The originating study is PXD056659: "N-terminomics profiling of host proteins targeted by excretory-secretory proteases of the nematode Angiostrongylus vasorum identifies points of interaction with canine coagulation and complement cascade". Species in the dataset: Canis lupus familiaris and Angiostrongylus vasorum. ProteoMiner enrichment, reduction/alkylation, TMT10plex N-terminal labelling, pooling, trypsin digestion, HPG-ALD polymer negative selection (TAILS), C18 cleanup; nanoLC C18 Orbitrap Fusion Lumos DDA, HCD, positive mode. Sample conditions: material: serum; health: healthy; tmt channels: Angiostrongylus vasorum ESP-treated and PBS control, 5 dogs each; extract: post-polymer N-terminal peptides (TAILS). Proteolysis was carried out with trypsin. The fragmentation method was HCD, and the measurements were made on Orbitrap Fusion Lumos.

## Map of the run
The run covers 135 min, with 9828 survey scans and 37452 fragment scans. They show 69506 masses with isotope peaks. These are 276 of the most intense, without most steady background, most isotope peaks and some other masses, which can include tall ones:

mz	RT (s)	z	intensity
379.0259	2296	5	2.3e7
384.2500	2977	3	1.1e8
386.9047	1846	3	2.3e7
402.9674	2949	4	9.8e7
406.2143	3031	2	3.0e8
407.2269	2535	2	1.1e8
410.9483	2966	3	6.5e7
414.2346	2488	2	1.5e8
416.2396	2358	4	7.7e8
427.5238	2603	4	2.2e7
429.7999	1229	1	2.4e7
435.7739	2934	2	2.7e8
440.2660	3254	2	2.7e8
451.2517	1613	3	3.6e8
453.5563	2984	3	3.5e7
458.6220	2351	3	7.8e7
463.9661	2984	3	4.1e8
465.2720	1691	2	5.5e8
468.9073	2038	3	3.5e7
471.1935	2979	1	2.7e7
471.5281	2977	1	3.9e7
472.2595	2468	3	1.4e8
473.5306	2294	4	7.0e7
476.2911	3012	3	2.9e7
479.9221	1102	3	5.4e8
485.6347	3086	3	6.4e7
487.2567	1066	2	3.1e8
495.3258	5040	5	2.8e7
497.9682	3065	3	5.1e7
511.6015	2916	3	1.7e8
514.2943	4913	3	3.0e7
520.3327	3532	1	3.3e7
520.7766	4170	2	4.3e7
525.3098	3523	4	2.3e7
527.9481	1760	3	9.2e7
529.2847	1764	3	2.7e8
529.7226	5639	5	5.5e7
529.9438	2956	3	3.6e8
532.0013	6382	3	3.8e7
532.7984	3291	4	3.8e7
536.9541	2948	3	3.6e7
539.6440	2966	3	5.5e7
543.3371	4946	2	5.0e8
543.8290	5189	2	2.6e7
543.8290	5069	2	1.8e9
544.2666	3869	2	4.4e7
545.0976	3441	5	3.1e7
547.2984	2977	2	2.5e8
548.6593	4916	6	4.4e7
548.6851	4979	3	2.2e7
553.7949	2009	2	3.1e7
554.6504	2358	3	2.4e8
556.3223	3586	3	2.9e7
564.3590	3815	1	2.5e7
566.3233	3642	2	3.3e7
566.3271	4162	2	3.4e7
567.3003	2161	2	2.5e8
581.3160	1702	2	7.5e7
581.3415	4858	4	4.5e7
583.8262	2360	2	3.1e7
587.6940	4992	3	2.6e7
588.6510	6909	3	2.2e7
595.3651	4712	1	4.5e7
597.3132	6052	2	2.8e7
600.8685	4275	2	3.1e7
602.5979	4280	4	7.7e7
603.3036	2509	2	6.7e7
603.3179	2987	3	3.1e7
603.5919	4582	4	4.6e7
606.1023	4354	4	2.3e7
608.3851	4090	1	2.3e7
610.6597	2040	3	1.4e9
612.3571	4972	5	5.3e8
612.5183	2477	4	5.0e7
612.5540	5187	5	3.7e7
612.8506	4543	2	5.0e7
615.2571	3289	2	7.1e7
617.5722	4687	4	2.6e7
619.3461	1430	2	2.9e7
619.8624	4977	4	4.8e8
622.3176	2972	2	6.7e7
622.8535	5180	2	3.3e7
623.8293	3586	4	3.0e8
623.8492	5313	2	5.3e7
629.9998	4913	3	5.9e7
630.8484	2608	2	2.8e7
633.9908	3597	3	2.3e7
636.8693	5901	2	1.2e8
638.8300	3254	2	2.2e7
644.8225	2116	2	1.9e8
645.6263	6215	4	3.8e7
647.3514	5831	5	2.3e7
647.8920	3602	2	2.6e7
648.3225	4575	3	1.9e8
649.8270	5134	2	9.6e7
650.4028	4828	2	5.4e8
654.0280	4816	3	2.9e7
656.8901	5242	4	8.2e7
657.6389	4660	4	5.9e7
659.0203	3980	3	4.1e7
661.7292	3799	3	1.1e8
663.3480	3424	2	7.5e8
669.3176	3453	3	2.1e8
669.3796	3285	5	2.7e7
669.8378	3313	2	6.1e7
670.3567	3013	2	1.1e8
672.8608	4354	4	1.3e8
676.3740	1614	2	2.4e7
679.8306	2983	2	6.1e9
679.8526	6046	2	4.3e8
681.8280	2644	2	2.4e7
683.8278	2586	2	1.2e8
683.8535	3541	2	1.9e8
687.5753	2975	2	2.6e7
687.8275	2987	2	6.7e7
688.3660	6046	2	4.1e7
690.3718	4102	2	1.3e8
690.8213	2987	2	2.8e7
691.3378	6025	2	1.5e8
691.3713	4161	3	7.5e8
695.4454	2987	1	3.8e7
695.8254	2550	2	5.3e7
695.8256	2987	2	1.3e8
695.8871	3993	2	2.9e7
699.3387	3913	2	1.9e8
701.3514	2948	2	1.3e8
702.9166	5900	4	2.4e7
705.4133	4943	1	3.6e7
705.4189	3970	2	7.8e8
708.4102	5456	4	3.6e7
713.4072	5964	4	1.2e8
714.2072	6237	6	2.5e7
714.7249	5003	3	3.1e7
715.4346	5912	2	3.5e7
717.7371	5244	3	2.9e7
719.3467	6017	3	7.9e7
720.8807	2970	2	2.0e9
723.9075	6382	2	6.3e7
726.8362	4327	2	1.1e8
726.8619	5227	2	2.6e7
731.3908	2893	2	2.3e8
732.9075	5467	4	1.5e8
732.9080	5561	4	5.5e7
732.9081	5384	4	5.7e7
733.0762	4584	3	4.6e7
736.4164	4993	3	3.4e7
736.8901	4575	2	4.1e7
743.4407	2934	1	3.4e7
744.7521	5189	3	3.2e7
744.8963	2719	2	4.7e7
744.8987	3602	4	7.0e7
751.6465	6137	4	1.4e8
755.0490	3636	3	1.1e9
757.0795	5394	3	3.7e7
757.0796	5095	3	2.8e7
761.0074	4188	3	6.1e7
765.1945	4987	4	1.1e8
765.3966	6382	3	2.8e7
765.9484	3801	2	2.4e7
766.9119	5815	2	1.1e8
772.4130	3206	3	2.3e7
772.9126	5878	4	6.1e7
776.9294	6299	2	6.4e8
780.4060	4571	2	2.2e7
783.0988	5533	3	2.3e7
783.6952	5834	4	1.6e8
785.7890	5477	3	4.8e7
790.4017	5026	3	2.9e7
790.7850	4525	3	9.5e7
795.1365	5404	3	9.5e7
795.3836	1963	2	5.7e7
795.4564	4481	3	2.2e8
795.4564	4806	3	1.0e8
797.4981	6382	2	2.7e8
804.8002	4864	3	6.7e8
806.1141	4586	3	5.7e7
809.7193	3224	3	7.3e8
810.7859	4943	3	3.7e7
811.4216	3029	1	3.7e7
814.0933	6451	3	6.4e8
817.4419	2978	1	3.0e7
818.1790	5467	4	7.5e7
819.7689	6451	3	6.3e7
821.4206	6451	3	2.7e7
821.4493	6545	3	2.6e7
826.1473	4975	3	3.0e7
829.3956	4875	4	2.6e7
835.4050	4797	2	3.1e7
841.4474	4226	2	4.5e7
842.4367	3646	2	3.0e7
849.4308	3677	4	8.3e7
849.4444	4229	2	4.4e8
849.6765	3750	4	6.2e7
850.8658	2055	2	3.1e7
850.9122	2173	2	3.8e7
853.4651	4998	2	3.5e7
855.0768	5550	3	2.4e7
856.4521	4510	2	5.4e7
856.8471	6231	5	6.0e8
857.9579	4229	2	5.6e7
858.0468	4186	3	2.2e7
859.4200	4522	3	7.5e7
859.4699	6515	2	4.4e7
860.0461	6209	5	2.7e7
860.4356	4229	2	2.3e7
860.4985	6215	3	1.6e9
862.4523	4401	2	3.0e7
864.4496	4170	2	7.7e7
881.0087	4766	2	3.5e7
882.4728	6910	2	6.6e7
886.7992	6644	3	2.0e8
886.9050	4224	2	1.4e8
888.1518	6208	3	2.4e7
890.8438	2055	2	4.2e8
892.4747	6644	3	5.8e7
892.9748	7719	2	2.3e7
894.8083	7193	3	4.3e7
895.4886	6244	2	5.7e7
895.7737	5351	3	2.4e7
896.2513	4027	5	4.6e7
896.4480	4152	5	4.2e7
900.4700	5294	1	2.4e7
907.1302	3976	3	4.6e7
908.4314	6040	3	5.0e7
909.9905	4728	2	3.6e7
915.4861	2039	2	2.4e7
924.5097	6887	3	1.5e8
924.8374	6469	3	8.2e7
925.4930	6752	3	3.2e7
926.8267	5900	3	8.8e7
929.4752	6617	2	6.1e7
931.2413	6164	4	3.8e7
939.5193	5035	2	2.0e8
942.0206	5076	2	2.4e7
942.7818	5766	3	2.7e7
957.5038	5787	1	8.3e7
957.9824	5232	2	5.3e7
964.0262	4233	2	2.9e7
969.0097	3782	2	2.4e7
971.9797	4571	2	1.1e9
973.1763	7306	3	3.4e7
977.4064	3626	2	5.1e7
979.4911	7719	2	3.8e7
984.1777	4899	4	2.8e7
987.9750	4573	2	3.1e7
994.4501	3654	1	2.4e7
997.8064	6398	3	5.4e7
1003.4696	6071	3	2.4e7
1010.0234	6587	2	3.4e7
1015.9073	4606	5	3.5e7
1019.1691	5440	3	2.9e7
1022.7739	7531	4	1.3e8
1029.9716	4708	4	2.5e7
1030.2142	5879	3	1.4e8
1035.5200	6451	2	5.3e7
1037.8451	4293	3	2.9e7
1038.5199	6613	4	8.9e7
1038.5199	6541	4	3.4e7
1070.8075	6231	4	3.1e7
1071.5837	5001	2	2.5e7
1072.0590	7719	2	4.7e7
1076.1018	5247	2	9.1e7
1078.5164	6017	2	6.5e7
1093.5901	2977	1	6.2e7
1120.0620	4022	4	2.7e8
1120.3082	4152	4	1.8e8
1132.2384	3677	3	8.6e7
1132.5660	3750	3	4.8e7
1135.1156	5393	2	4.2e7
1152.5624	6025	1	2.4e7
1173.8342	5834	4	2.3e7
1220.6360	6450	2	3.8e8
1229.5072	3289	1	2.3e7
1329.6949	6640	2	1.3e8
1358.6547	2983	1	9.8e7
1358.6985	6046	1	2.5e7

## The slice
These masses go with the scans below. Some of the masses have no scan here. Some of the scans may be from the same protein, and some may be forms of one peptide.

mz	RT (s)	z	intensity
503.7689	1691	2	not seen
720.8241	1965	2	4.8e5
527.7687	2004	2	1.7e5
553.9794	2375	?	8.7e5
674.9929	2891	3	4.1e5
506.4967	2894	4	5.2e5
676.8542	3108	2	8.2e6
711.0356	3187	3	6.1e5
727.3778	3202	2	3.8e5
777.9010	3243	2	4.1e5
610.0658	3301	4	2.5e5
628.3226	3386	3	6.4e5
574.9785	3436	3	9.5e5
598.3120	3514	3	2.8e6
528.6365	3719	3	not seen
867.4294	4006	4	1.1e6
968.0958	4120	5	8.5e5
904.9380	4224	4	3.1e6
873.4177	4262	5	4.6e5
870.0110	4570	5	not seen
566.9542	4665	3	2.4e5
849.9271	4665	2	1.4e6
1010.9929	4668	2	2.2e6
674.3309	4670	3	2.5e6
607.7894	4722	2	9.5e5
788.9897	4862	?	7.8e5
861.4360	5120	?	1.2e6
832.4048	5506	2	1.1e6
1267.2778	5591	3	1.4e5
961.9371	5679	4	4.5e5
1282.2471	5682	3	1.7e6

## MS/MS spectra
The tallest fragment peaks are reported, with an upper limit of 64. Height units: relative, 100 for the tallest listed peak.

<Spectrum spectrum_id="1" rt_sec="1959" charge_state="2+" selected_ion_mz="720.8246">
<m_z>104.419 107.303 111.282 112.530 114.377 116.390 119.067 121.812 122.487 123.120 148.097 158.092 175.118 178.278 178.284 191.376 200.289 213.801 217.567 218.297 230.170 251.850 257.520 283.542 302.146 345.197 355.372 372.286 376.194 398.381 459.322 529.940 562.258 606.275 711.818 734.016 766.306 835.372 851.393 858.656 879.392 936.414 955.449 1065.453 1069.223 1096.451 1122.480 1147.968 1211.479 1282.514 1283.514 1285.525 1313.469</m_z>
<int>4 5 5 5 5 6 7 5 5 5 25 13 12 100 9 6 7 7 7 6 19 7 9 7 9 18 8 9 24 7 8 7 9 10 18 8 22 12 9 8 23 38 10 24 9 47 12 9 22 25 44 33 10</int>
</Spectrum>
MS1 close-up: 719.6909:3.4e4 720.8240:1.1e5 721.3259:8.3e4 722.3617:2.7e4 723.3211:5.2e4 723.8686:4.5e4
Assigned peaks:
175.118	y1 +R
376.194	y4 +GSG
562.258	y6 +GE
835.372	y8 +C[+57.0215]L
1096.451	y10 +C[+57.0215]T
345.197	b1 +[+229.1629]-D
606.275	b3 +C[+57.0215]T
766.306	b4 +C[+57.0215]
879.392	b5 +L
936.414	b6 +G
1065.453	b7 +E
1122.480	b8 +G
158.092	y1-NH3
302.146	y3-NH3
851.393	a5
711.818	precursor-H2O^2
230.170	intact tag
Likeliest peptide: [+229.1629]-DC[+57.0215]TC[+57.0215]LGEGSGR
Confidence in the match: very strong
Source protein: Fibronectin (FN1, Q28275, Canis lupus)

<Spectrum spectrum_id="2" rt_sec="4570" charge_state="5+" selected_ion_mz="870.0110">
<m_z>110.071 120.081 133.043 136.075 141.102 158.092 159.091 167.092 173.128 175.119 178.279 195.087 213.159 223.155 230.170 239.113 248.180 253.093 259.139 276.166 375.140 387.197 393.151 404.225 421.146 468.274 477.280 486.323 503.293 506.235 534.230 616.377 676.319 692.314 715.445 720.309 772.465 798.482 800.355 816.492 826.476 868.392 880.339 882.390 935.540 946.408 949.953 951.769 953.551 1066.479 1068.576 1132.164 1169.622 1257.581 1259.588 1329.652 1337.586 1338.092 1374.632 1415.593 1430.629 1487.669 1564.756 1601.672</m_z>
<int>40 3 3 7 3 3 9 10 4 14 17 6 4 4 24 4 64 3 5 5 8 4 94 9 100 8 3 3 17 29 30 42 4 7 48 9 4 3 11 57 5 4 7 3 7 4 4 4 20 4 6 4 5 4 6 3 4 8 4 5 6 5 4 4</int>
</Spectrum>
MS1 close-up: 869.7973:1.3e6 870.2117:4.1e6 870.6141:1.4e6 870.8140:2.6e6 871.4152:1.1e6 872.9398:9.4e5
Assigned peaks:
175.119	y1 +R
276.166	y2 +T
404.225	y3 +Q
503.293	y4 +V
616.377	y5 +L
715.445	y6 +V
816.492	y7 +T
953.551	y8 +H
477.280	y8^2
1068.576	y9 +D
1169.622	y10 +T
1329.652	y11 +C[+57.0215]
800.355	b12^2
946.408	b14^2 +YE
158.092	y1-NH3
259.139	y2-NH3
387.197	y3-NH3
798.482	y7-H2O
935.540	y8-H2O
468.274	y8-H2O^2
110.071	imm. H
120.081	imm. F
133.043	imm. C(cam)
136.075	imm. Y
159.091	imm. W
230.170	intact tag
Likeliest peptide: [+229.1629]-QDGHLWC[+57.0215]STTSN[-17.0265]YEQDQK[+229.1629]YSFC[+57.0215]TDHTVLVQTR
Confidence in the match: very weak
Alternatives: [+229.1629]-Q[-17.0265]DGHLWC[+57.0215]STTSNYEQDQK[+229.1629]YSFC[+57.0215]TDHTVLVQTR [very weak]
These differ only in where the modification sits.
Source protein: Fibronectin (FN1, Q28275, Canis lupus), if the peptide is right

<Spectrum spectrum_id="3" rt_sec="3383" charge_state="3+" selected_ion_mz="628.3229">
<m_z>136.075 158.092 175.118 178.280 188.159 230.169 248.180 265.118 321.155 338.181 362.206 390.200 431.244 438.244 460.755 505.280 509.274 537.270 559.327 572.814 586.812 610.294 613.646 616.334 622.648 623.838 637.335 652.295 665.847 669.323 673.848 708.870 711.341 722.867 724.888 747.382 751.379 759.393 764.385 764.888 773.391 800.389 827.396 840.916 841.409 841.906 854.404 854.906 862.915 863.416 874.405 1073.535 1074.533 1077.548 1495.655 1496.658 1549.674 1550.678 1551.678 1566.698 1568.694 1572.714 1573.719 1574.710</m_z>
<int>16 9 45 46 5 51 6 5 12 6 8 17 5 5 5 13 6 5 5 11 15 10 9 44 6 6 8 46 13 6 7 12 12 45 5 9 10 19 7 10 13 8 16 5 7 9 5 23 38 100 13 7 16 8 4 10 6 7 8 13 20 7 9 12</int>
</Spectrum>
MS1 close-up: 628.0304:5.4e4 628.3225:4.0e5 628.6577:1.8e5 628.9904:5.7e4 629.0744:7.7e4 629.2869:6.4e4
Assigned peaks:
175.118	y1 +R
338.181	y2 +Y
610.294	y5 +GNT
711.341	y6 +T
874.405	y7 +Y
616.334	y8^2 +K[+229.1629]
673.848	y9^2 +D
747.382	y10^2 +F
390.200	b1 +[+229.1629]-C[+57.0215]
537.270	b2 +F
652.295	b3 +D
505.280	b4^2 +K[+229.1629]
586.812	b5^2 +Y
637.335	b6^2 +T
665.847	b7^2 +G
722.867	b8^2 +N
773.391	b9^2 +T
158.092	y1-NH3
321.155	y2-NH3
764.385	b9-H2O^2
362.206	a1
509.274	a2
622.648	precursor-NH3^3
265.118	internal YT
136.075	imm. Y
230.169	intact tag
764.888	b9-H2O^2 13C
Likeliest peptide: [+229.1629]-C[+57.0215]FDK[+229.1629]YTGNTYR
Confidence in the match: very strong
Source protein: Fibronectin (FN1, Q28275, Canis lupus)

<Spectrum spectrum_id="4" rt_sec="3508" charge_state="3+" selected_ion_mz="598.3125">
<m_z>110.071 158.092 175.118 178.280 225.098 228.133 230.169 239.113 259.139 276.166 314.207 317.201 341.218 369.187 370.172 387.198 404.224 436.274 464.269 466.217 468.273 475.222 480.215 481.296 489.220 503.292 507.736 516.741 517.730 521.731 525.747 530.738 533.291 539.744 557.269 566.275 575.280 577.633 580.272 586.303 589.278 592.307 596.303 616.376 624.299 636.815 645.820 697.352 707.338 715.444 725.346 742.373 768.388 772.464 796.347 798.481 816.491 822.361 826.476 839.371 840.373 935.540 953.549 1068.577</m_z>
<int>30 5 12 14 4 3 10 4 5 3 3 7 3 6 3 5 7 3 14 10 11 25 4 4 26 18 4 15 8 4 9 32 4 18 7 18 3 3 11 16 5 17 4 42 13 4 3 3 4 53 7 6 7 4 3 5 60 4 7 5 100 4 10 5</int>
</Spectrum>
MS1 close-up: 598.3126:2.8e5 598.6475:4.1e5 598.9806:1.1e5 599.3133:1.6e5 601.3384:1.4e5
Assigned peaks:
175.118	y1 +R
276.166	y2 +T
404.224	y3 +Q
503.292	y4 +V
616.376	y5 +L
715.444	y6 +V
816.491	y7 +T
953.549	y8 +H
1068.577	y9 +D
317.201	b1 +[+229.1629]-S
464.269	b2 +F
624.299	b3 +C[+57.0215]
725.346	b4 +T
840.373	b5 +D
489.220	b6^2 +H
539.744	b7^2 +T
589.278	b8^2 +V
645.820	b9^2 +L
158.092	y1-NH3
259.139	y2-NH3
387.198	y3-NH3
798.481	y7-H2O
935.540	y8-H2O
468.273	y8-H2O^2
707.338	b4-H2O
822.361	b5-H2O
480.215	b6-H2O^2
530.738	b7-H2O^2
580.272	b8-H2O^2
636.815	b9-H2O^2
436.274	a2
596.303	a3
697.352	a4
592.307	precursor-H2O^3
228.133	internal VQ
239.113	internal HT
314.207	internal TVL
341.218	internal LVQ
110.071	imm. H
230.169	intact tag
Likeliest peptide: [+229.1629]-SFC[+57.0215]TDHTVLVQTR
Confidence in the match: very strong
Source protein: Fibronectin (FN1, Q28275, Canis lupus)

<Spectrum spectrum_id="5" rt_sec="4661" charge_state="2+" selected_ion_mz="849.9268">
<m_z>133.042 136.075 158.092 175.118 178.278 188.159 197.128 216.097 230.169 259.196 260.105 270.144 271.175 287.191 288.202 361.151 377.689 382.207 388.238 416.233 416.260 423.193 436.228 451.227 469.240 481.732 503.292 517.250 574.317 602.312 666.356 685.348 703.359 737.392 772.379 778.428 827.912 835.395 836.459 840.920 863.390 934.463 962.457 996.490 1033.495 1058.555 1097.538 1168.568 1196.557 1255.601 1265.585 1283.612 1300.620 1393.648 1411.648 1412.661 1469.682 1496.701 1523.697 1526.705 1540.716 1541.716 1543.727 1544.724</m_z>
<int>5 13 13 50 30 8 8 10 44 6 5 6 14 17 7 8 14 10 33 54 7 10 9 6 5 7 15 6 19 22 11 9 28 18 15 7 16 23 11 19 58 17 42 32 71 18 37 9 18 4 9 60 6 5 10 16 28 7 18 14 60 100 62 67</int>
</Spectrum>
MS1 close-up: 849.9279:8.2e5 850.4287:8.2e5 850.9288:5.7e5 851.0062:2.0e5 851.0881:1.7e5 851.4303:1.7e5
Assigned peaks:
175.118	y1 +R
288.202	y2 +L
416.260	y3 +Q
503.292	y4 +S
666.356	y5 +Y
737.392	y6 +A
836.459	y7 +V
996.490	y8 +C[+57.0215]
1097.538	y9 +T
1412.661	y11 +EW
287.191	b1 +[+229.1629]-G
416.233	b2 +E
602.312	b3 +W
703.359	b4 +T
863.390	b5 +C[+57.0215]
962.457	b6 +V
1033.495	b7 +A
1196.557	b8 +Y
1411.648	b10 +SQ
158.092	y1-NH3
271.175	y2-NH3
685.348	b4-H2O
1265.585	b9-H2O
1393.648	b10-H2O
259.196	a1
388.238	a2
574.317	a3
835.395	a5
934.463	a6
1168.568	a8
840.920	precursor-H2O^2
216.097	internal SQ
260.105	internal C[+57.0215]V
361.151	internal TC[+57.0215]V
133.042	imm. C(cam)
136.075	imm. Y
230.169	intact tag
Likeliest peptide: [+229.1629]-GEWTC[+57.0215]VAYSQLR
Confidence in the match: very strong
Source protein: Fibronectin (FN1, Q28275, Canis lupus)

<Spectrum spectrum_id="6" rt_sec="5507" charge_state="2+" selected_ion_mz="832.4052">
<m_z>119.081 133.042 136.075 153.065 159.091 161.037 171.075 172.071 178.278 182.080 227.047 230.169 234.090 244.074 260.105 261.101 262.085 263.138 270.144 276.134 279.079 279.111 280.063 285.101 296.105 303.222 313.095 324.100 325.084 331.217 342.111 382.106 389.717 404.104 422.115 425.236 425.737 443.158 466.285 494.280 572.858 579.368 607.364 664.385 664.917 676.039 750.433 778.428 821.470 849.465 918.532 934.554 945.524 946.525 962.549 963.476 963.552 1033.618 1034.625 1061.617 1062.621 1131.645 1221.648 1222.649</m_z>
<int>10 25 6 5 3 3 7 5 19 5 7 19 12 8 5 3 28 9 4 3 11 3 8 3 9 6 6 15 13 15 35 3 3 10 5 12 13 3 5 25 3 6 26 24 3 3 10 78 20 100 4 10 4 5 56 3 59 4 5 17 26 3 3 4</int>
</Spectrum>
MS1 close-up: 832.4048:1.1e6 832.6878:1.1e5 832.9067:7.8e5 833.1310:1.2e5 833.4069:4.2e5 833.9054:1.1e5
Assigned peaks:
182.080	y1 +Y
342.111	y2 +C[+57.0215]
443.158	y3 +T
331.217	b1 +[+229.1629]-T
494.280	b2 +Y
607.364	b3 +L
664.385	b4 +G
778.428	b5 +N
849.465	b6 +A
962.549	b7 +L
1061.617	b8 +V
1221.648	b9 +C[+57.0215]
324.100	y2-H2O
945.524	b7-NH3
303.222	a1
466.285	a2
579.368	a3
750.433	a5
821.470	a6
934.554	a7
1033.618	a8
172.071	internal GN
234.090	internal C[+57.0215]T-CO
244.074	internal C[+57.0215]T-H2O
260.105	internal VC[+57.0215]
262.085	internal C[+57.0215]T
404.104	internal C[+57.0215]TC[+57.0215]-H2O
422.115	internal C[+57.0215]TC[+57.0215]
133.042	imm. C(cam)
136.075	imm. Y
230.169	intact tag
963.552	b7 13C
Likeliest peptide: [+229.1629]-TYLGNALVC[+57.0215]TC[+57.0215]Y
Confidence in the match: very strong
Source protein: Fibronectin (FN1, Q28275, Canis lupus)

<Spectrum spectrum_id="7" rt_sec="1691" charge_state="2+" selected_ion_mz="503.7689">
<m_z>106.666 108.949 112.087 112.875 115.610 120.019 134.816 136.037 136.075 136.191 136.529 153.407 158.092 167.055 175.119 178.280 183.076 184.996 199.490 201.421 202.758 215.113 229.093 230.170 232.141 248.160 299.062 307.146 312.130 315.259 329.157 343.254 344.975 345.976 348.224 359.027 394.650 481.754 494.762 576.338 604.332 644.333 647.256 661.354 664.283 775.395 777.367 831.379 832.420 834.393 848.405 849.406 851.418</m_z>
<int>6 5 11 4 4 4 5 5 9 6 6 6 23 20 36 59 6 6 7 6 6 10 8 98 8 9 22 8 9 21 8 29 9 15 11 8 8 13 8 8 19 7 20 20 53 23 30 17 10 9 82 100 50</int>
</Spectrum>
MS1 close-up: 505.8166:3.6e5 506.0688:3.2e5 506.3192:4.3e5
Assigned peaks:
175.119	y1 +R
232.141	y2 +G
664.283	y6
343.254	b1 +[+229.1629]-I
604.332	b3 +C[+57.0215]T
661.354	b4 +G
775.395	b5 +N
832.420	b6 +G
158.092	y1-NH3
215.113	y2-NH3
329.157	y3-NH3
647.256	y6-NH3
315.259	a1
576.338	a3
494.762	precursor-H2O^2
229.093	internal GNG
112.087	imm. R-NH3
230.170	intact tag
Likeliest peptide: [+229.1629]-IC[+57.0215]TGNGR
Confidence in the match: strong
Source protein: Fibronectin (FN1, Q28275, Canis lupus)

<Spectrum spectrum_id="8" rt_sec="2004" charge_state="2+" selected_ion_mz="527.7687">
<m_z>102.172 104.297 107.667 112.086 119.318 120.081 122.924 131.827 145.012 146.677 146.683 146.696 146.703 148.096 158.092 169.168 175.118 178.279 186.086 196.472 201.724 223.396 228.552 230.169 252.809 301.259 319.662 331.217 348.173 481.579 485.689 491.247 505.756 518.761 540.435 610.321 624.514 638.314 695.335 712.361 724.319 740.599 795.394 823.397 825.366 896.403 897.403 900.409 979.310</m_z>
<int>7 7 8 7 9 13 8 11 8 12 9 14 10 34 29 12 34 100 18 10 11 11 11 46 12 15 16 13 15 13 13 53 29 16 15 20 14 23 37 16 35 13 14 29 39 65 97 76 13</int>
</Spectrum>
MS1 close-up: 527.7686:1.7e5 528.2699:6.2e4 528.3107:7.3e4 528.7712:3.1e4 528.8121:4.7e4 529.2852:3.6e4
Assigned peaks:
175.118	y1 +R
724.319	y6
331.217	b1 +[+229.1629]-T
491.247	b2 +C[+57.0215]
638.314	b3 +F
695.335	b4 +G
823.397	b5 +Q
158.092	y1-NH3
610.321	a3
795.394	a5
518.761	precursor-H2O^2
112.086	imm. R-NH3
120.081	imm. F
230.169	intact tag
Likeliest peptide: [+229.1629]-TC[+57.0215]FGQGR
Confidence in the match: very strong
Source protein: Fibronectin (FN1, Q28275, Canis lupus)

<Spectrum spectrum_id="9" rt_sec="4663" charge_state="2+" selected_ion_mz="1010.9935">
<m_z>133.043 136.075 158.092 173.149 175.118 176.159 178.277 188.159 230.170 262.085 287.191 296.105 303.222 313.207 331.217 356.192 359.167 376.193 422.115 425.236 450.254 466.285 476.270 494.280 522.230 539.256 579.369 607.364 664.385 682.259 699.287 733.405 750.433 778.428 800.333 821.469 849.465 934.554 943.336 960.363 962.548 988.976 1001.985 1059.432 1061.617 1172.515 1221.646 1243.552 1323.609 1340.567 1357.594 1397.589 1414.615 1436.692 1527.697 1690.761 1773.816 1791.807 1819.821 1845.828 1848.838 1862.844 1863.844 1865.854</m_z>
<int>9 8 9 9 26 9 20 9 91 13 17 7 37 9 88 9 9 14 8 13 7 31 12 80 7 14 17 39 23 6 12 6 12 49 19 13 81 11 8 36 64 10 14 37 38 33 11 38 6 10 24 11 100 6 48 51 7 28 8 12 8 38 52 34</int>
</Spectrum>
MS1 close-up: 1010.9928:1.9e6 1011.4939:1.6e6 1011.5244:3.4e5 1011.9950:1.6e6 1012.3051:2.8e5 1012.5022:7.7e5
Relative to scan 6, this peptide measures about 357.18 Da heavier. Shared peaks include that scan's b2, b3, b4, b5, b6, b7, b8 and b9. Shifted by that mass: scan 6's y1 to 539.256 (y5 here), y2 to 699.287 (y6 here), y3 to 800.333 (y7 here).
Assigned peaks:
175.118	y1 +R
376.193	y4 +GGS
539.256	y5 +Y
699.287	y6 +C[+57.0215]
800.333	y7 +T
960.363	y8 +C[+57.0215]
1059.432	y9 +V
1172.515	y10 +L
1243.552	y11 +A
1357.594	y12 +N
1414.615	y13 +G
1527.697	y14 +L
1690.761	y15 +Y
331.217	b1 +[+229.1629]-T
494.280	b2 +Y
607.364	b3 +L
664.385	b4 +G
778.428	b5 +N
849.465	b6 +A
962.548	b7 +L
1061.617	b8 +V
1221.646	b9 +C[+57.0215]
158.092	y1-NH3
359.167	y4-NH3
522.230	y5-NH3
682.259	y6-NH3
943.336	y8-NH3
1340.567	y12-NH3
1397.589	y13-NH3
476.270	b2-H2O
303.222	a1
466.285	a2
579.369	a3
750.433	a5
821.469	a6
934.554	a7
1001.985	precursor-H2O^2
262.085	internal C[+57.0215]T
356.192	internal LGNA
422.115	internal C[+57.0215]TC[+57.0215]
133.043	imm. C(cam)
136.075	imm. Y
230.170	intact tag
Likeliest peptide: [+229.1629]-TYLGNALVC[+57.0215]TC[+57.0215]YGGSR
Confidence in the match: very strong
Source protein: Fibronectin (FN1, Q28275, Canis lupus)

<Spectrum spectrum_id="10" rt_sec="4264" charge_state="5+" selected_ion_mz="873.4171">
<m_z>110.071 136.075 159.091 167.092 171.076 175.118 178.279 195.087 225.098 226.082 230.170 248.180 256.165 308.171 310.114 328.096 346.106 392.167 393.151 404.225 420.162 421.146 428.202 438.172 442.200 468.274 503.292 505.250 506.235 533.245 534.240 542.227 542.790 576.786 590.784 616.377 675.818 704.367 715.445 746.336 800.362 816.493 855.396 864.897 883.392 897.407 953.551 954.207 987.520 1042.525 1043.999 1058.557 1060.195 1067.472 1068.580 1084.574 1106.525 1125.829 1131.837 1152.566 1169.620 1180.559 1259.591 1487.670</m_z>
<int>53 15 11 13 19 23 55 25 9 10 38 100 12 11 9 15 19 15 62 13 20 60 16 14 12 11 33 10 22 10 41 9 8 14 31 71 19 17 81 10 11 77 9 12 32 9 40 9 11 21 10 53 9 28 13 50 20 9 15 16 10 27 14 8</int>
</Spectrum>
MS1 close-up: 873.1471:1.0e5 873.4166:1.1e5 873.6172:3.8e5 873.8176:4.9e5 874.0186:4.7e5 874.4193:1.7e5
Compared with scan 4, the neutral mass is about 2570.13 Da heavier. Recurring here: that scan's y1, y3, y4, y5, y6, y7, y8 and y9.
Assigned peaks:
175.118	y1 +R
404.225	y3 +QT
503.292	y4 +V
616.377	y5 +L
715.445	y6 +V
816.493	y7 +T
953.551	y8 +H
1068.580	y9 +D
1169.620	y10 +T
468.274	y8-H2O^2
855.396	y14-NH3^2
800.362	b12-NH3^2
308.171	internal GHL
310.114	internal DGH
110.071	imm. H
136.075	imm. Y
159.091	imm. W
230.170	intact tag
Likeliest peptide: [+229.1629]-QDGHLWC[+57.0215]STTSNYEQDQK[+229.1629]YSFC[+57.0215]TDHTVLVQTR
Confidence in the match: strong
Source protein: Fibronectin (FN1, Q28275, Canis lupus)

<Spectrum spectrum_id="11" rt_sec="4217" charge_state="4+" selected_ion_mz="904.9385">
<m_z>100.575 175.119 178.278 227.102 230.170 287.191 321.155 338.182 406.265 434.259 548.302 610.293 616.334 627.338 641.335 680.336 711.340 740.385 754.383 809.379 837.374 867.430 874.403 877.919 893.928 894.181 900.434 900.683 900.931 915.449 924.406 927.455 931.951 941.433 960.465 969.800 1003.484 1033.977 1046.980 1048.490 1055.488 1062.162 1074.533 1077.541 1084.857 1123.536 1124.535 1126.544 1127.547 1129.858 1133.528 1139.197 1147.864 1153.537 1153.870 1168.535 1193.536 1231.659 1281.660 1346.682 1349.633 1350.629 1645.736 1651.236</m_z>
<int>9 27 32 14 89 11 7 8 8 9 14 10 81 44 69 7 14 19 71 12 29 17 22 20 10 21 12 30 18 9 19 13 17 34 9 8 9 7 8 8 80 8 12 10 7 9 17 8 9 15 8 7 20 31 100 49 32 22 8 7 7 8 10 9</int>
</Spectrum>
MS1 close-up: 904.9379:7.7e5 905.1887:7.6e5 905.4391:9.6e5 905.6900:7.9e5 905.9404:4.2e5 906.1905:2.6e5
Relative to scan 3, this peptide measures about 1733.78 Da heavier. Shared peaks include that scan's y1, y2, y5, y6, y7 and y8^2.
Assigned peaks:
175.119	y1 +R
338.182	y2 +Y
610.293	y5 +GNT
711.340	y6 +T
874.403	y7 +Y
1231.659	y8 +K[+229.1629]
616.334	y8^2
1346.682	y9 +D
877.919	y12^2 +TC[+57.0215]F
1055.488	y15^2 +PEE
1168.535	y17^2 +PE
927.455	y19^3 +SK[+229.1629]
287.191	b1 +[+229.1629]-G
434.259	b2 +F
548.302	b3 +N
837.374	b5 +C[+57.0215]E
924.406	b6 +S
1281.660	b7 +K[+229.1629]
641.335	b7^2
754.383	b9^2 +PE
867.430	b11^2 +PE
931.951	b12^2 +E
1193.536	b16^2
321.155	y2-NH3
1046.980	y15-NH3^2
406.265	a2
809.379	a5
900.434	precursor-H2O^4
900.683	precursor-NH3^4
227.102	internal PE
230.170	intact tag
900.931	precursor-NH3^4 13C
Likeliest peptide: [+229.1629]-GFNC[+57.0215]ESK[+229.1629]PEPEETC[+57.0215]FDK[+229.1629]YTGNTYR
Confidence in the match: very strong
Source protein: Fibronectin (FN1, Q28275, Canis lupus)

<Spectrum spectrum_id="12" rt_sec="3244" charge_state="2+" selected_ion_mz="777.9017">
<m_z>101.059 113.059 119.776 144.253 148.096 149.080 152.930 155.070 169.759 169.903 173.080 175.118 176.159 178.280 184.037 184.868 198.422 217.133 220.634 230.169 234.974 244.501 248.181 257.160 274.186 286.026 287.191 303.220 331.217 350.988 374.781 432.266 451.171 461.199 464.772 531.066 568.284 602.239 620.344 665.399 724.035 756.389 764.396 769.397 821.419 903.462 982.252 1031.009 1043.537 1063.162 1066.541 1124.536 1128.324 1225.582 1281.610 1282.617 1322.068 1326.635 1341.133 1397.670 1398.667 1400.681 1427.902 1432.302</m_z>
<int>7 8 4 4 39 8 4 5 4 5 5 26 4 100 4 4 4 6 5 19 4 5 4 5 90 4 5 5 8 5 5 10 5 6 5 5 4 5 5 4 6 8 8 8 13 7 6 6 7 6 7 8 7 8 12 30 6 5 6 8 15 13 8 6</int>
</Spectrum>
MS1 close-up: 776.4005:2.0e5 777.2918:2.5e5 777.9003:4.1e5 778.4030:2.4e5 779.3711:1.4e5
Assigned peaks:
175.118	y1 +R
274.186	y2 +V
331.217	b1 +[+229.1629]-T
432.266	b2 +T
620.344	b4 +ST
764.396	b6 +GS
821.419	b7 +G
1281.610	b11
257.160	y2-NH3
303.220	a1
461.199	internal PFTD
230.169	intact tag
Likeliest peptide: [+229.1629]-TTSTGSGPFTDVR
Confidence in the match: very strong
Source protein: Fibronectin (FN1, Q28275, Canis lupus)

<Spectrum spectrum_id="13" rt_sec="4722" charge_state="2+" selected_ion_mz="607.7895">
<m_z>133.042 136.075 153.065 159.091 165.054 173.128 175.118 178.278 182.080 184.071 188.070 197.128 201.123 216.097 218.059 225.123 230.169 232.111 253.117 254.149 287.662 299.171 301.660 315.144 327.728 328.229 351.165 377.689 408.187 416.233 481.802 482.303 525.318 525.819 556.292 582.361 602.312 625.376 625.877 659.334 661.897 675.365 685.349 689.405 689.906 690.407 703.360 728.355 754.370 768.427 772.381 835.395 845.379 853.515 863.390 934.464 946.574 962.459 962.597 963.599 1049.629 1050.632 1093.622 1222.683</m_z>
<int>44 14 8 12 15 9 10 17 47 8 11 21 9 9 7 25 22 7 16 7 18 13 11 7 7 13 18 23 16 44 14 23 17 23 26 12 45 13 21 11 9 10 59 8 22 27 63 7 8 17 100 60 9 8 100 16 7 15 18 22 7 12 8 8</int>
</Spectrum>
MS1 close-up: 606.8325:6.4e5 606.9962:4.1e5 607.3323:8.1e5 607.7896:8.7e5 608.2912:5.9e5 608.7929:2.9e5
Against scan 5, the neutral mass is about 484.27 Da lighter. Recurring here: scan 5's b2, b3, b4, b5 and b6. Shifted by that mass: that scan's y5 to 182.080 (y1 here), y6 to 253.117 (y2 here).
Assigned peaks:
182.080	y1 +Y
253.117	y2 +A
416.233	b2 +[+229.1629]-GE
602.312	b3 +W
703.360	b4 +T
863.390	b5 +C[+57.0215]
962.459	b6 +V
685.349	b4-H2O
845.379	b5-H2O
675.365	a4
835.395	a5
934.464	a6
133.042	imm. C(cam)
136.075	imm. Y
159.091	imm. W
230.169	intact tag
Likeliest peptide: [+229.1629]-GEWTC[+57.0215]VAY
Confidence in the match: very strong
Source protein: Fibronectin (FN1, Q28275, Canis lupus)

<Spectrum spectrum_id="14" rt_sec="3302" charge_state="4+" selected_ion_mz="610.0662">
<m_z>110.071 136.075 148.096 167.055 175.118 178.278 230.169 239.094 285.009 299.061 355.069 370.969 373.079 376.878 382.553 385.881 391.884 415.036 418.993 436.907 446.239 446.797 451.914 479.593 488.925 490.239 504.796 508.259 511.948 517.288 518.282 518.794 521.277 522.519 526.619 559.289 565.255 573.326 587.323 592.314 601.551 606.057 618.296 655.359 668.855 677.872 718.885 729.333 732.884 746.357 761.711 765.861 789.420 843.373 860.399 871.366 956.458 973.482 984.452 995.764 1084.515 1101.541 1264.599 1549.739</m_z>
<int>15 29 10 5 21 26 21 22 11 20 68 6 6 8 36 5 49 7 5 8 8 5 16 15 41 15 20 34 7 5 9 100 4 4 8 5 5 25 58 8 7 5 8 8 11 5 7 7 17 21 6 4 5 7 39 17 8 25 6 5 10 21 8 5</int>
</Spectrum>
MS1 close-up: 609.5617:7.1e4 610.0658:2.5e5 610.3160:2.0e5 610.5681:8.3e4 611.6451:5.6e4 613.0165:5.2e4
Assigned peaks:
175.118	y1 +R
490.239	y3 +WE
618.296	y4 +Q
746.357	y5 +Q
860.399	y6 +N
973.482	y7 +I
1101.541	y8 +Q
1264.599	y9 +Y
508.259	b2 +[+229.1629]-YD
518.794	b5^2 +NGK[+229.1629]
587.323	b6^2 +H
391.884	b6^3
668.855	b7^2 +Y
446.239	b7^3
732.884	b8^2 +Q
488.925	b8^3
789.420	b9^2 +I
526.619	b9^3
729.333	y5-NH3
843.373	y6-NH3
956.458	y7-NH3
1084.515	y8-NH3
110.071	imm. H
136.075	imm. Y
230.169	intact tag
Likeliest peptide: [+229.1629]-YDNGK[+229.1629]HYQINQQWER
Confidence in the match: very strong
Source protein: Fibronectin (FN1, Q28275, Canis lupus)

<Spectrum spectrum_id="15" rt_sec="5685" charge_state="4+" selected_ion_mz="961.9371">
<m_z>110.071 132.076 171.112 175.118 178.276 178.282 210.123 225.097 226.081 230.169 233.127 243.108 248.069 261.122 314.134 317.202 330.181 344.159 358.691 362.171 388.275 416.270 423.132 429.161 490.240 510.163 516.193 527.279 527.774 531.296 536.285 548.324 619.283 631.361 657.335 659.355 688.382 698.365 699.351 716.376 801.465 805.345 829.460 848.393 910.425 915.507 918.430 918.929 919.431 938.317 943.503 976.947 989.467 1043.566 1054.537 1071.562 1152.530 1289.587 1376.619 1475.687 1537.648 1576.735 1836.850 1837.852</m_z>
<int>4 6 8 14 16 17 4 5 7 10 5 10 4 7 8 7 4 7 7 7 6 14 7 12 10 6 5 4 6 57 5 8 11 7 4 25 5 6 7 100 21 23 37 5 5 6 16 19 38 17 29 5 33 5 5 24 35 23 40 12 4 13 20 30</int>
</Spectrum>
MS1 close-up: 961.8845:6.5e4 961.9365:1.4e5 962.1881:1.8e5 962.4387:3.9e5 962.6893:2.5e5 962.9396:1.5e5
Assigned peaks:
175.118	y1 +R
490.240	y3 +WE
619.283	y4 +E
805.345	y6 +GE
918.430	y7 +I
989.467	y8 +A
1152.530	y9 +Y
1289.587	y10 +H
1376.619	y11 +S
1475.687	y12 +V
1576.735	y13 +T
1836.850	y15 +PY
918.929	y15^2
317.202	b1 +[+229.1629]-S
416.270	b2 +V
531.296	b3 +D
659.355	b4 +Q
716.376	b5 +G
829.460	b6 +L
943.503	b7 +N
1071.562	b8 +Q
698.365	b5-H2O
699.351	b5-NH3
1054.537	b8-NH3
388.275	a2
631.361	a4
688.382	a5
801.465	a6
915.507	a7
1043.566	a8
171.112	internal GL
225.097	internal SH
233.127	internal PY-CO
243.108	internal NQ
248.069	internal SC[+57.0215]
261.122	internal PY
314.134	internal PTD
344.159	internal PYT-H2O
362.171	internal PYT
423.132	internal C[+57.0215]FD
429.161	internal PTDD
510.163	internal DSC[+57.0215]F
516.193	internal PTDDS
110.071	imm. H
230.169	intact tag
919.431	y15^2 13C
1837.852	y15 13C
Likeliest peptide: [+229.1629]-SVDQGLNQPTDDSC[+57.0215]FDPYTVSHYAIGEEWER
Confidence in the match: very strong
Source protein: a variant or close relative of Fibronectin (FN1, Q28275, Canis lupus)

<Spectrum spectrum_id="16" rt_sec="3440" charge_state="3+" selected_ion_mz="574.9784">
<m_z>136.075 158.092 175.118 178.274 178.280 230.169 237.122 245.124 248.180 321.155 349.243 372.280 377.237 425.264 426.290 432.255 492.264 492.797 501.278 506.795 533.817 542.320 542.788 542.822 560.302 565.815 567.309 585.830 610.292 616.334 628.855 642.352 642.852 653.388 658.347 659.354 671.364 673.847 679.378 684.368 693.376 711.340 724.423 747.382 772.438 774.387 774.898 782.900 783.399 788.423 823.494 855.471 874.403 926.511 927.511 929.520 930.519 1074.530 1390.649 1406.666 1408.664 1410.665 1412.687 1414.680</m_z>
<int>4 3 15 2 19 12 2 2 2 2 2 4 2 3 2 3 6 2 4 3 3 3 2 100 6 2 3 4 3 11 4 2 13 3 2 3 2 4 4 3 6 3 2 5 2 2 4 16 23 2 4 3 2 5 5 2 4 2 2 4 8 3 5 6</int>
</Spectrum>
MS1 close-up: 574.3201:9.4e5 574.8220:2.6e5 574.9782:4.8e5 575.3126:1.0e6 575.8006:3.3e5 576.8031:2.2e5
Relative to scan 3, this peptide measures about 160.03 Da lighter. The peaks in common include scan 3's y1, y5, y6, y7, y8^2 and y9^2. Moved by the same mass, divided by the ion's charge: that scan's b2 to 377.237 (b1 here), b3 to 492.264 (b2 here), b4^2 to 425.264 (b3^2 here), b5^2 to 506.795 (b4^2 here), b7^2 to 585.830 (b6^2 here).
Assigned peaks:
175.118	y1 +R
610.292	y5
711.340	y6 +T
874.403	y7 +Y
616.334	y8^2 +K[+229.1629]
673.847	y9^2 +D
377.237	b1 +[+229.1629]-F
492.264	b2 +D
425.264	b3^2 +K[+229.1629]
506.795	b4^2 +Y
585.830	b6^2 +TG
642.852	b7^2 +N
693.376	b8^2 +T
158.092	y1-NH3
321.155	y2-NH3
684.368	b8-H2O^2
349.243	a1
136.075	imm. Y
230.169	intact tag
Likeliest peptide: [+229.1629]-FDK[+229.1629]YTGNTYR
Confidence in the match: very strong
Source protein: Fibronectin (FN1, Q28275, Canis lupus)

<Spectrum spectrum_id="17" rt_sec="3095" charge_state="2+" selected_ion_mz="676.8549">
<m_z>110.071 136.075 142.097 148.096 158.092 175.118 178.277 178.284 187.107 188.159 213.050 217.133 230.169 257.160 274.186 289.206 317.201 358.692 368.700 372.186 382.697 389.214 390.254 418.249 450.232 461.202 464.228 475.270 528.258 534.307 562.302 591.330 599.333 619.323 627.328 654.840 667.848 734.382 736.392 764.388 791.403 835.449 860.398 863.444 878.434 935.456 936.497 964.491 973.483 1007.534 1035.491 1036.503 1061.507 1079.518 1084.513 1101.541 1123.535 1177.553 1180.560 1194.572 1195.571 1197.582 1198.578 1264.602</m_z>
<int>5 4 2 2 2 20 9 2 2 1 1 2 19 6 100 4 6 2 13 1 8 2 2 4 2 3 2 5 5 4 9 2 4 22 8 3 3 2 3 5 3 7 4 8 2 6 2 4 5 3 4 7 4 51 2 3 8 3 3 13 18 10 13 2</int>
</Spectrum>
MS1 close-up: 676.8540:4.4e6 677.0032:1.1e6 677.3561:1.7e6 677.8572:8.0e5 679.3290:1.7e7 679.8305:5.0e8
Against scan 12, this peptide measures about 202.09 Da lighter. Shared peaks include scan 12's y1 and y2. Shifted by that mass: scan 12's b4 to 418.249 (b2 here), b6 to 562.302 (b4 here), b7 to 619.323 (b5 here), b11 to 1079.518 (b9 here).
Assigned peaks:
175.118	y1 +R
274.186	y2 +V
389.214	y3 +D
734.382	y6 +PFT
791.403	y7 +G
878.434	y8 +S
935.456	y9 +G
1036.503	y10 +T
317.201	b1 +[+229.1629]-S
418.249	b2 +T
475.270	b3 +G
562.302	b4 +S
619.323	b5 +G
863.444	b7 +PF
964.491	b8 +T
1079.518	b9 +D
158.092	y1-NH3
257.160	y2-NH3
372.186	y3-NH3
358.692	y6-H2O^2
1061.507	b9-H2O
289.206	a1
390.254	a2
534.307	a4
591.330	a5
835.449	a7
936.497	a8
667.848	precursor-H2O^2
461.202	internal PFTD
230.169	intact tag
Likeliest peptide: [+229.1629]-STGSGPFTDVR
Confidence in the match: very strong
Source protein: Fibronectin (FN1, Q28275, Canis lupus)

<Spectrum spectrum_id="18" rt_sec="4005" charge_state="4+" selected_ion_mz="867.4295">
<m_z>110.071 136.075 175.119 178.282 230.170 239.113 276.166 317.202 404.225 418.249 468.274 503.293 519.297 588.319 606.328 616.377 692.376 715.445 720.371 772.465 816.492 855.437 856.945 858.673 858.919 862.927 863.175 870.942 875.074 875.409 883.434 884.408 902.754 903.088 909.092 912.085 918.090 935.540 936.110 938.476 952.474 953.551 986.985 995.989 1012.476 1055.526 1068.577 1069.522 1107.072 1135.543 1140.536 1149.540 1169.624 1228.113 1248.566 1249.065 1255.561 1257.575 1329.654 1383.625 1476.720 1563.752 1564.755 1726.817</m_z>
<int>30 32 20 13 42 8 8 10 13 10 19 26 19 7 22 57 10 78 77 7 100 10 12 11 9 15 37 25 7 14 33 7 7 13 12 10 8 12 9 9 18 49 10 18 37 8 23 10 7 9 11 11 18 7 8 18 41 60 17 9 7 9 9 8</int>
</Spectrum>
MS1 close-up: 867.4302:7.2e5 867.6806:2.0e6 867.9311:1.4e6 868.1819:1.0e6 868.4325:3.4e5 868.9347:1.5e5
Against scan 10, the neutral mass is about 896.36 Da lighter. The peaks in common include that scan's y3, y4, y5, y6, y7, y8, y9 and y10.
Assigned peaks:
175.119	y1 +R
276.166	y2 +T
404.225	y3 +Q
503.293	y4 +V
616.377	y5 +L
715.445	y6 +V
816.492	y7 +T
953.551	y8 +H
1068.577	y9 +D
1169.624	y10 +T
1329.654	y11 +C[+57.0215]
1476.720	y12 +F
1563.752	y13 +S
1726.817	y14 +Y
1228.113	y18^2
317.202	b1 +[+229.1629]-S
418.249	b2 +T
519.297	b3 +T
606.328	b4 +S
720.371	b5 +N
883.434	b6 +Y
1012.476	b7 +E
1140.536	b8 +Q
1255.561	b9 +D
1383.625	b10 +Q
870.942	b11^2 +K[+229.1629]
952.474	b12^2 +Y
995.989	b13^2 +S
1069.522	b14^2 +F
1149.540	b15^2 +C[+57.0215]
1257.575	b17^2 +TD
884.408	b18^3 +H
918.090	b19^3 +T
935.540	y8-H2O
468.274	y8-H2O^2
588.319	b4-H2O
986.985	b13-H2O^2
1248.566	b17-H2O^2
1249.065	b17-NH3^2
692.376	a5
855.437	a6
862.927	precursor-H2O^4
863.175	precursor-NH3^4
239.113	internal HT
110.071	imm. H
136.075	imm. Y
230.170	intact tag
1564.755	y13 13C
Likeliest peptide: [+229.1629]-STTSNYEQDQK[+229.1629]YSFC[+57.0215]TDHTVLVQTR
Confidence in the match: very strong
Source protein: Fibronectin (FN1, Q28275, Canis lupus)

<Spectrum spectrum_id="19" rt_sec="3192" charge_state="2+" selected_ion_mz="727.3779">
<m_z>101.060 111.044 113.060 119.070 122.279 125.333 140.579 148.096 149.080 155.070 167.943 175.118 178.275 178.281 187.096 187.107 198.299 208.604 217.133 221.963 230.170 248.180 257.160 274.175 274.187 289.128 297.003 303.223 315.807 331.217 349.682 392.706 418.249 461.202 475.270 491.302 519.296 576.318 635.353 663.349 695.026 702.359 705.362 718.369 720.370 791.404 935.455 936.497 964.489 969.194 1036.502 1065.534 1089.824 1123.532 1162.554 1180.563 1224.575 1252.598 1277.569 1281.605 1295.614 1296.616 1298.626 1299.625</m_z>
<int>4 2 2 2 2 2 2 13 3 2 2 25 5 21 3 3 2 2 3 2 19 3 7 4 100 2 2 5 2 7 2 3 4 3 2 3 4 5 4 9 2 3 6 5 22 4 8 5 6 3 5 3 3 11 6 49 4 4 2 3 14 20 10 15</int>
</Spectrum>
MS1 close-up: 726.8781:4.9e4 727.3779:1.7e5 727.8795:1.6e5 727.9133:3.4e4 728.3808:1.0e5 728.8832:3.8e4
Against scan 17, the neutral mass is about 101.05 Da heavier. Recurring here: that scan's y1, y2, y7, y9 and y10. Moved by the same mass: that scan's b1 to 418.249 (b2 here), b2 to 519.296 (b3 here), b3 to 576.318 (b4 here), b4 to 663.349 (b5 here), b5 to 720.370 (b6 here).
Assigned peaks:
175.118	y1 +R
274.187	y2 +V
791.404	y7
935.455	y9 +GS
1036.502	y10 +T
1123.532	y11 +S
331.217	b1 +[+229.1629]-T
418.249	b2 +S
519.296	b3 +T
576.318	b4 +G
663.349	b5 +S
720.370	b6 +G
964.489	b8 +PF
1065.534	b9 +T
1180.563	b10 +D
257.160	y2-NH3
702.359	b6-H2O
1162.554	b10-H2O
303.223	a1
491.302	a3
635.353	a5
936.497	a8
718.369	precursor-H2O^2
461.202	internal PFTD
230.170	intact tag
Likeliest peptide: [+229.1629]-TSTGSGPFTDVR
Confidence in the match: very strong
Source protein: Fibronectin (FN1, Q28275, Canis lupus)

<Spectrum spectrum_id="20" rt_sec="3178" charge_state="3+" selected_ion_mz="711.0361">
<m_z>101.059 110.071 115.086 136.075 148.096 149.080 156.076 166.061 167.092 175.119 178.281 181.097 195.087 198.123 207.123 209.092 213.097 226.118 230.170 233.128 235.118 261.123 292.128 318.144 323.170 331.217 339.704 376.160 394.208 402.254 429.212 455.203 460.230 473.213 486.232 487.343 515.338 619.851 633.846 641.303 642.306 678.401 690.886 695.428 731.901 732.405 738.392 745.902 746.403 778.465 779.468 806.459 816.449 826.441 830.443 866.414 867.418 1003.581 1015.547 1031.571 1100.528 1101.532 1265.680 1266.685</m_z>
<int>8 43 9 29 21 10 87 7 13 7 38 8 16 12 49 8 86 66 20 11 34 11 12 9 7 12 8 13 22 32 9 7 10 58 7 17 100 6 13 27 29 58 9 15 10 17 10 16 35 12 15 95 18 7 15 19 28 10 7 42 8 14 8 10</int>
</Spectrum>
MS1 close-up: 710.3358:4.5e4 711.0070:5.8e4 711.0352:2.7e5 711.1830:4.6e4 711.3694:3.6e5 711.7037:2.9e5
Assigned peaks:
156.076	y1 +H
213.097	y2 +G
376.160	y3 +Y
473.213	y4 +P
641.303	y6 +PA
866.414	y8 +PQ
1100.528	y10 +PH
331.217	b1 +[+229.1629]-T
402.254	b2 +A
515.338	b3 +I
678.401	b4 +Y
806.459	b5 +Q
1031.571	b7 +PQ
1265.680	b9 +PH
745.902	b11^2 +PQ
195.087	y2-H2O
455.203	y4-H2O
487.343	a3
778.465	a5
1003.581	a7
198.123	internal QP-CO
207.123	internal PH-CO
226.118	internal QP
233.128	internal PY-CO
235.118	internal PH
261.123	internal PY
292.128	internal YQ
318.144	internal PYG
323.170	internal PQP
394.208	internal PQPA
429.212	internal PAPY
460.230	internal PQPH
486.232	internal PAPYG
110.071	imm. H
136.075	imm. Y
230.170	intact tag
1266.685	b9 13C
Likeliest peptide: [+229.1629]-TAIYQPQPHPQPAPYGH
Confidence in the match: very strong
Source protein: Fibronectin (FN1, Q28275, Canis lupus)

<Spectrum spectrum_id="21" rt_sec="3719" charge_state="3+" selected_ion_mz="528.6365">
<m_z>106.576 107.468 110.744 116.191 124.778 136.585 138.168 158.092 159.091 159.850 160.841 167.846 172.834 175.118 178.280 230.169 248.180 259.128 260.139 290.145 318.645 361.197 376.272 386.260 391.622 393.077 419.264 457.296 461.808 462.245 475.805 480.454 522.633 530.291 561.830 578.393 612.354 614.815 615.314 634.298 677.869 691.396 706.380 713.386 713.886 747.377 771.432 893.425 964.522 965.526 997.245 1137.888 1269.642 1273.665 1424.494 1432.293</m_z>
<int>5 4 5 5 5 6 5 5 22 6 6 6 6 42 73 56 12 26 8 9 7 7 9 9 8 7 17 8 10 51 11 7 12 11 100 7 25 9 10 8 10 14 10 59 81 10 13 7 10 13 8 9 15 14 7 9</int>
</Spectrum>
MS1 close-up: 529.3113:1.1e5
Assigned peaks:
175.118	y1 +R
361.197	y2 +W
462.245	y3 +T
634.298	y5 +GD
747.377	y6 +I
419.264	b3^2 +[+229.1629]-SYK[+229.1629]
475.805	b4^2 +I
561.830	b6^2 +GD
612.354	b7^2 +T
158.092	y1-NH3
522.633	precursor-H2O^3
159.091	imm. W
230.169	intact tag
Likeliest peptide: [+229.1629]-SYK[+229.1629]IGDTWR
Confidence in the match: very strong
Source protein: Fibronectin (FN1, Q28275, Canis lupus)

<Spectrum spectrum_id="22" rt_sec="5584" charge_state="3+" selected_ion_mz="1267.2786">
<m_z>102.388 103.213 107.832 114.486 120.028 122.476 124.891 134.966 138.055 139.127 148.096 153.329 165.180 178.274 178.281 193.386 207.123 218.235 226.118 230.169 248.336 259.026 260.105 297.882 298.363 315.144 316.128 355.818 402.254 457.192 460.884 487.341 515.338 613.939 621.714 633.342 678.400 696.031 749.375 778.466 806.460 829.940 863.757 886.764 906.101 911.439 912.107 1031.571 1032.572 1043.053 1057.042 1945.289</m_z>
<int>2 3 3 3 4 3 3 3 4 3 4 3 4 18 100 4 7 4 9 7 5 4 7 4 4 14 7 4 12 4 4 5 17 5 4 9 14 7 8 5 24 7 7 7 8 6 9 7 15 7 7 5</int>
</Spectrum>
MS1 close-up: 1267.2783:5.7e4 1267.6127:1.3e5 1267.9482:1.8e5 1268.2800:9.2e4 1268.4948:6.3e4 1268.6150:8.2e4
Relative to scan 20, this peptide measures about 1668.73 Da heavier. The peaks in common include scan 20's b2, b3, b4, b5 and b7.
Assigned peaks:
402.254	b2 +[+229.1629]-TA
515.338	b3 +I
678.400	b4 +Y
806.460	b5 +Q
1031.571	b7 +PQ
633.342	b9^2 +PH
829.940	b13^2
1057.042	b17^2
315.144	y2-H2O
316.128	y2-NH3
487.341	a3
778.466	a5
230.169	intact tag
Likeliest peptide: [+229.1629]-TAIYQPQPHPQPAPYGHC[+57.0215]VTDSGVVYSVGMQW
Confidence in the match: strong
Source protein: Fibronectin (FN1, Q28275, Canis lupus)

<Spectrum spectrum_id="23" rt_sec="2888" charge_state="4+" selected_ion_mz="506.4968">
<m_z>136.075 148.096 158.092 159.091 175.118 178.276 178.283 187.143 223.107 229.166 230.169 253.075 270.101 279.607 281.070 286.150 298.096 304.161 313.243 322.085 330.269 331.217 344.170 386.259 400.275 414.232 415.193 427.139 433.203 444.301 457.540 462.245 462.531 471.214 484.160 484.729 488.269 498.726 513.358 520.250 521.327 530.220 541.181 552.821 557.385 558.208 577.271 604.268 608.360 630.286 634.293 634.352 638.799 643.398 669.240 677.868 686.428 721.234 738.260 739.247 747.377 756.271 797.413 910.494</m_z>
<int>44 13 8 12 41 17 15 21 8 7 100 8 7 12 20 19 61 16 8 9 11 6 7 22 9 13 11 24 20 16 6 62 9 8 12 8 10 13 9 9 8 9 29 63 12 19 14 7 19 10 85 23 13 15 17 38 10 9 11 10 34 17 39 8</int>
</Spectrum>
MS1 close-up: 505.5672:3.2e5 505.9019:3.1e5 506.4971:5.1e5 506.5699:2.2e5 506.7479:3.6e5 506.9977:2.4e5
Against scan 21, the neutral mass is about 439.07 Da heavier. Recurring here: that scan's y1, y3, y5 and y6. Moved by the same mass, divided by the ion's charge: scan 21's b3^2 to 638.799 (b9^2 here).
Assigned peaks:
175.118	y1 +R
462.245	y3 +TW
577.271	y4 +D
634.293	y5 +G
747.377	y6 +I
552.821	y7^2 +K[+229.1629]
634.352	y8^2 +Y
677.868	y9^2 +S
298.096	b2 +C[+57.0215]H
427.139	b3 +E
484.160	b4 +G
541.181	b5 +G
669.240	b6 +Q
756.271	b7 +S
638.799	b9^2 +YK[+229.1629]
158.092	y1-NH3
344.170	y2-NH3
738.260	b7-H2O
739.247	b7-NH3
630.286	b9-NH3^2
270.101	a2
521.327	internal YK[+229.1629]
608.360	internal SYK[+229.1629]
643.398	internal K[+229.1629]IGD
136.075	imm. Y
159.091	imm. W
230.169	intact tag
Likeliest peptide: C[+57.0215]HEGGQSYK[+229.1629]IGDTWR
Confidence in the match: very strong
Source protein: Fibronectin (FN1, Q28275, Canis lupus)

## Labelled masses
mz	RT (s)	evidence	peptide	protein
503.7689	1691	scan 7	[+229.1629]-IC[+57.0215]TGNGR	FN1
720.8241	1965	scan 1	[+229.1629]-DC[+57.0215]TC[+57.0215]LGEGSGR	FN1
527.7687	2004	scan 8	[+229.1629]-TC[+57.0215]FGQGR	FN1
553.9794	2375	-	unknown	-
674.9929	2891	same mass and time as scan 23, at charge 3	C[+57.0215]HEGGQSYK[+229.1629]IGDTWR	FN1
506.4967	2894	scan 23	C[+57.0215]HEGGQSYK[+229.1629]IGDTWR	FN1
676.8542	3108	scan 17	[+229.1629]-STGSGPFTDVR	FN1
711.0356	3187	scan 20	[+229.1629]-TAIYQPQPHPQPAPYGH	FN1
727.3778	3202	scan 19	[+229.1629]-TSTGSGPFTDVR	FN1
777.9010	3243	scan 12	[+229.1629]-TTSTGSGPFTDVR	FN1
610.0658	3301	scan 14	[+229.1629]-YDNGK[+229.1629]HYQINQQWER	FN1
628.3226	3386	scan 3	[+229.1629]-C[+57.0215]FDK[+229.1629]YTGNTYR	FN1
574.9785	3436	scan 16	[+229.1629]-FDK[+229.1629]YTGNTYR	FN1
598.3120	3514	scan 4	[+229.1629]-SFC[+57.0215]TDHTVLVQTR	FN1
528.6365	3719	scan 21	[+229.1629]-SYK[+229.1629]IGDTWR	FN1
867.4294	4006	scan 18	[+229.1629]-STTSNYEQDQK[+229.1629]YSFC[+57.0215]TDHTVLVQTR	FN1
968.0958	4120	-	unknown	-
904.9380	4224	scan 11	[+229.1629]-GFNC[+57.0215]ESK[+229.1629]PEPEETC[+57.0215]FDK[+229.1629]YTGNTYR	FN1
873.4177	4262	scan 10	[+229.1629]-QDGHLWC[+57.0215]STTSNYEQDQK[+229.1629]YSFC[+57.0215]TDHTVLVQTR	FN1
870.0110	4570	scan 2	[+229.1629]-QDGHLWC[+57.0215]STTSN[-17.0265]YEQDQK[+229.1629]YSFC[+57.0215]TDHTVLVQTR (only a guess)	FN1, if the peptide is right
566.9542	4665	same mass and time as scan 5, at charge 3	[+229.1629]-GEWTC[+57.0215]VAYSQLR	FN1
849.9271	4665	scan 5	[+229.1629]-GEWTC[+57.0215]VAYSQLR	FN1
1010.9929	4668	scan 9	[+229.1629]-TYLGNALVC[+57.0215]TC[+57.0215]YGGSR	FN1
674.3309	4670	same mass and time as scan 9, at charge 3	[+229.1629]-TYLGNALVC[+57.0215]TC[+57.0215]YGGSR	FN1
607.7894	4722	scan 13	[+229.1629]-GEWTC[+57.0215]VAY	FN1
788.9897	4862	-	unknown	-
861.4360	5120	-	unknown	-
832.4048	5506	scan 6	[+229.1629]-TYLGNALVC[+57.0215]TC[+57.0215]Y	FN1
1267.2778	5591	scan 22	[+229.1629]-TAIYQPQPHPQPAPYGHC[+57.0215]VTDSGVVYSVGMQW	FN1
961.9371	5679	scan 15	[+229.1629]-SVDQGLNQPTDDSC[+57.0215]FDPYTVSHYAIGEEWER	a variant or close relative of FN1
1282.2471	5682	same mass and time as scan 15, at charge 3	[+229.1629]-SVDQGLNQPTDDSC[+57.0215]FDPYTVSHYAIGEEWER	a variant or close relative of FN1

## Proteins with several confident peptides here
- Scans 1, 3, 4, 5, 6, 7, 8, 9, 10, 11, 12, 13, 14, 15, 16, 17, 18, 19, 20, 21, 22 and 23: 22 peptides of Fibronectin (FN1, Q28275, Canis lupus) or of its close relatives. Scan 2 may belong here too.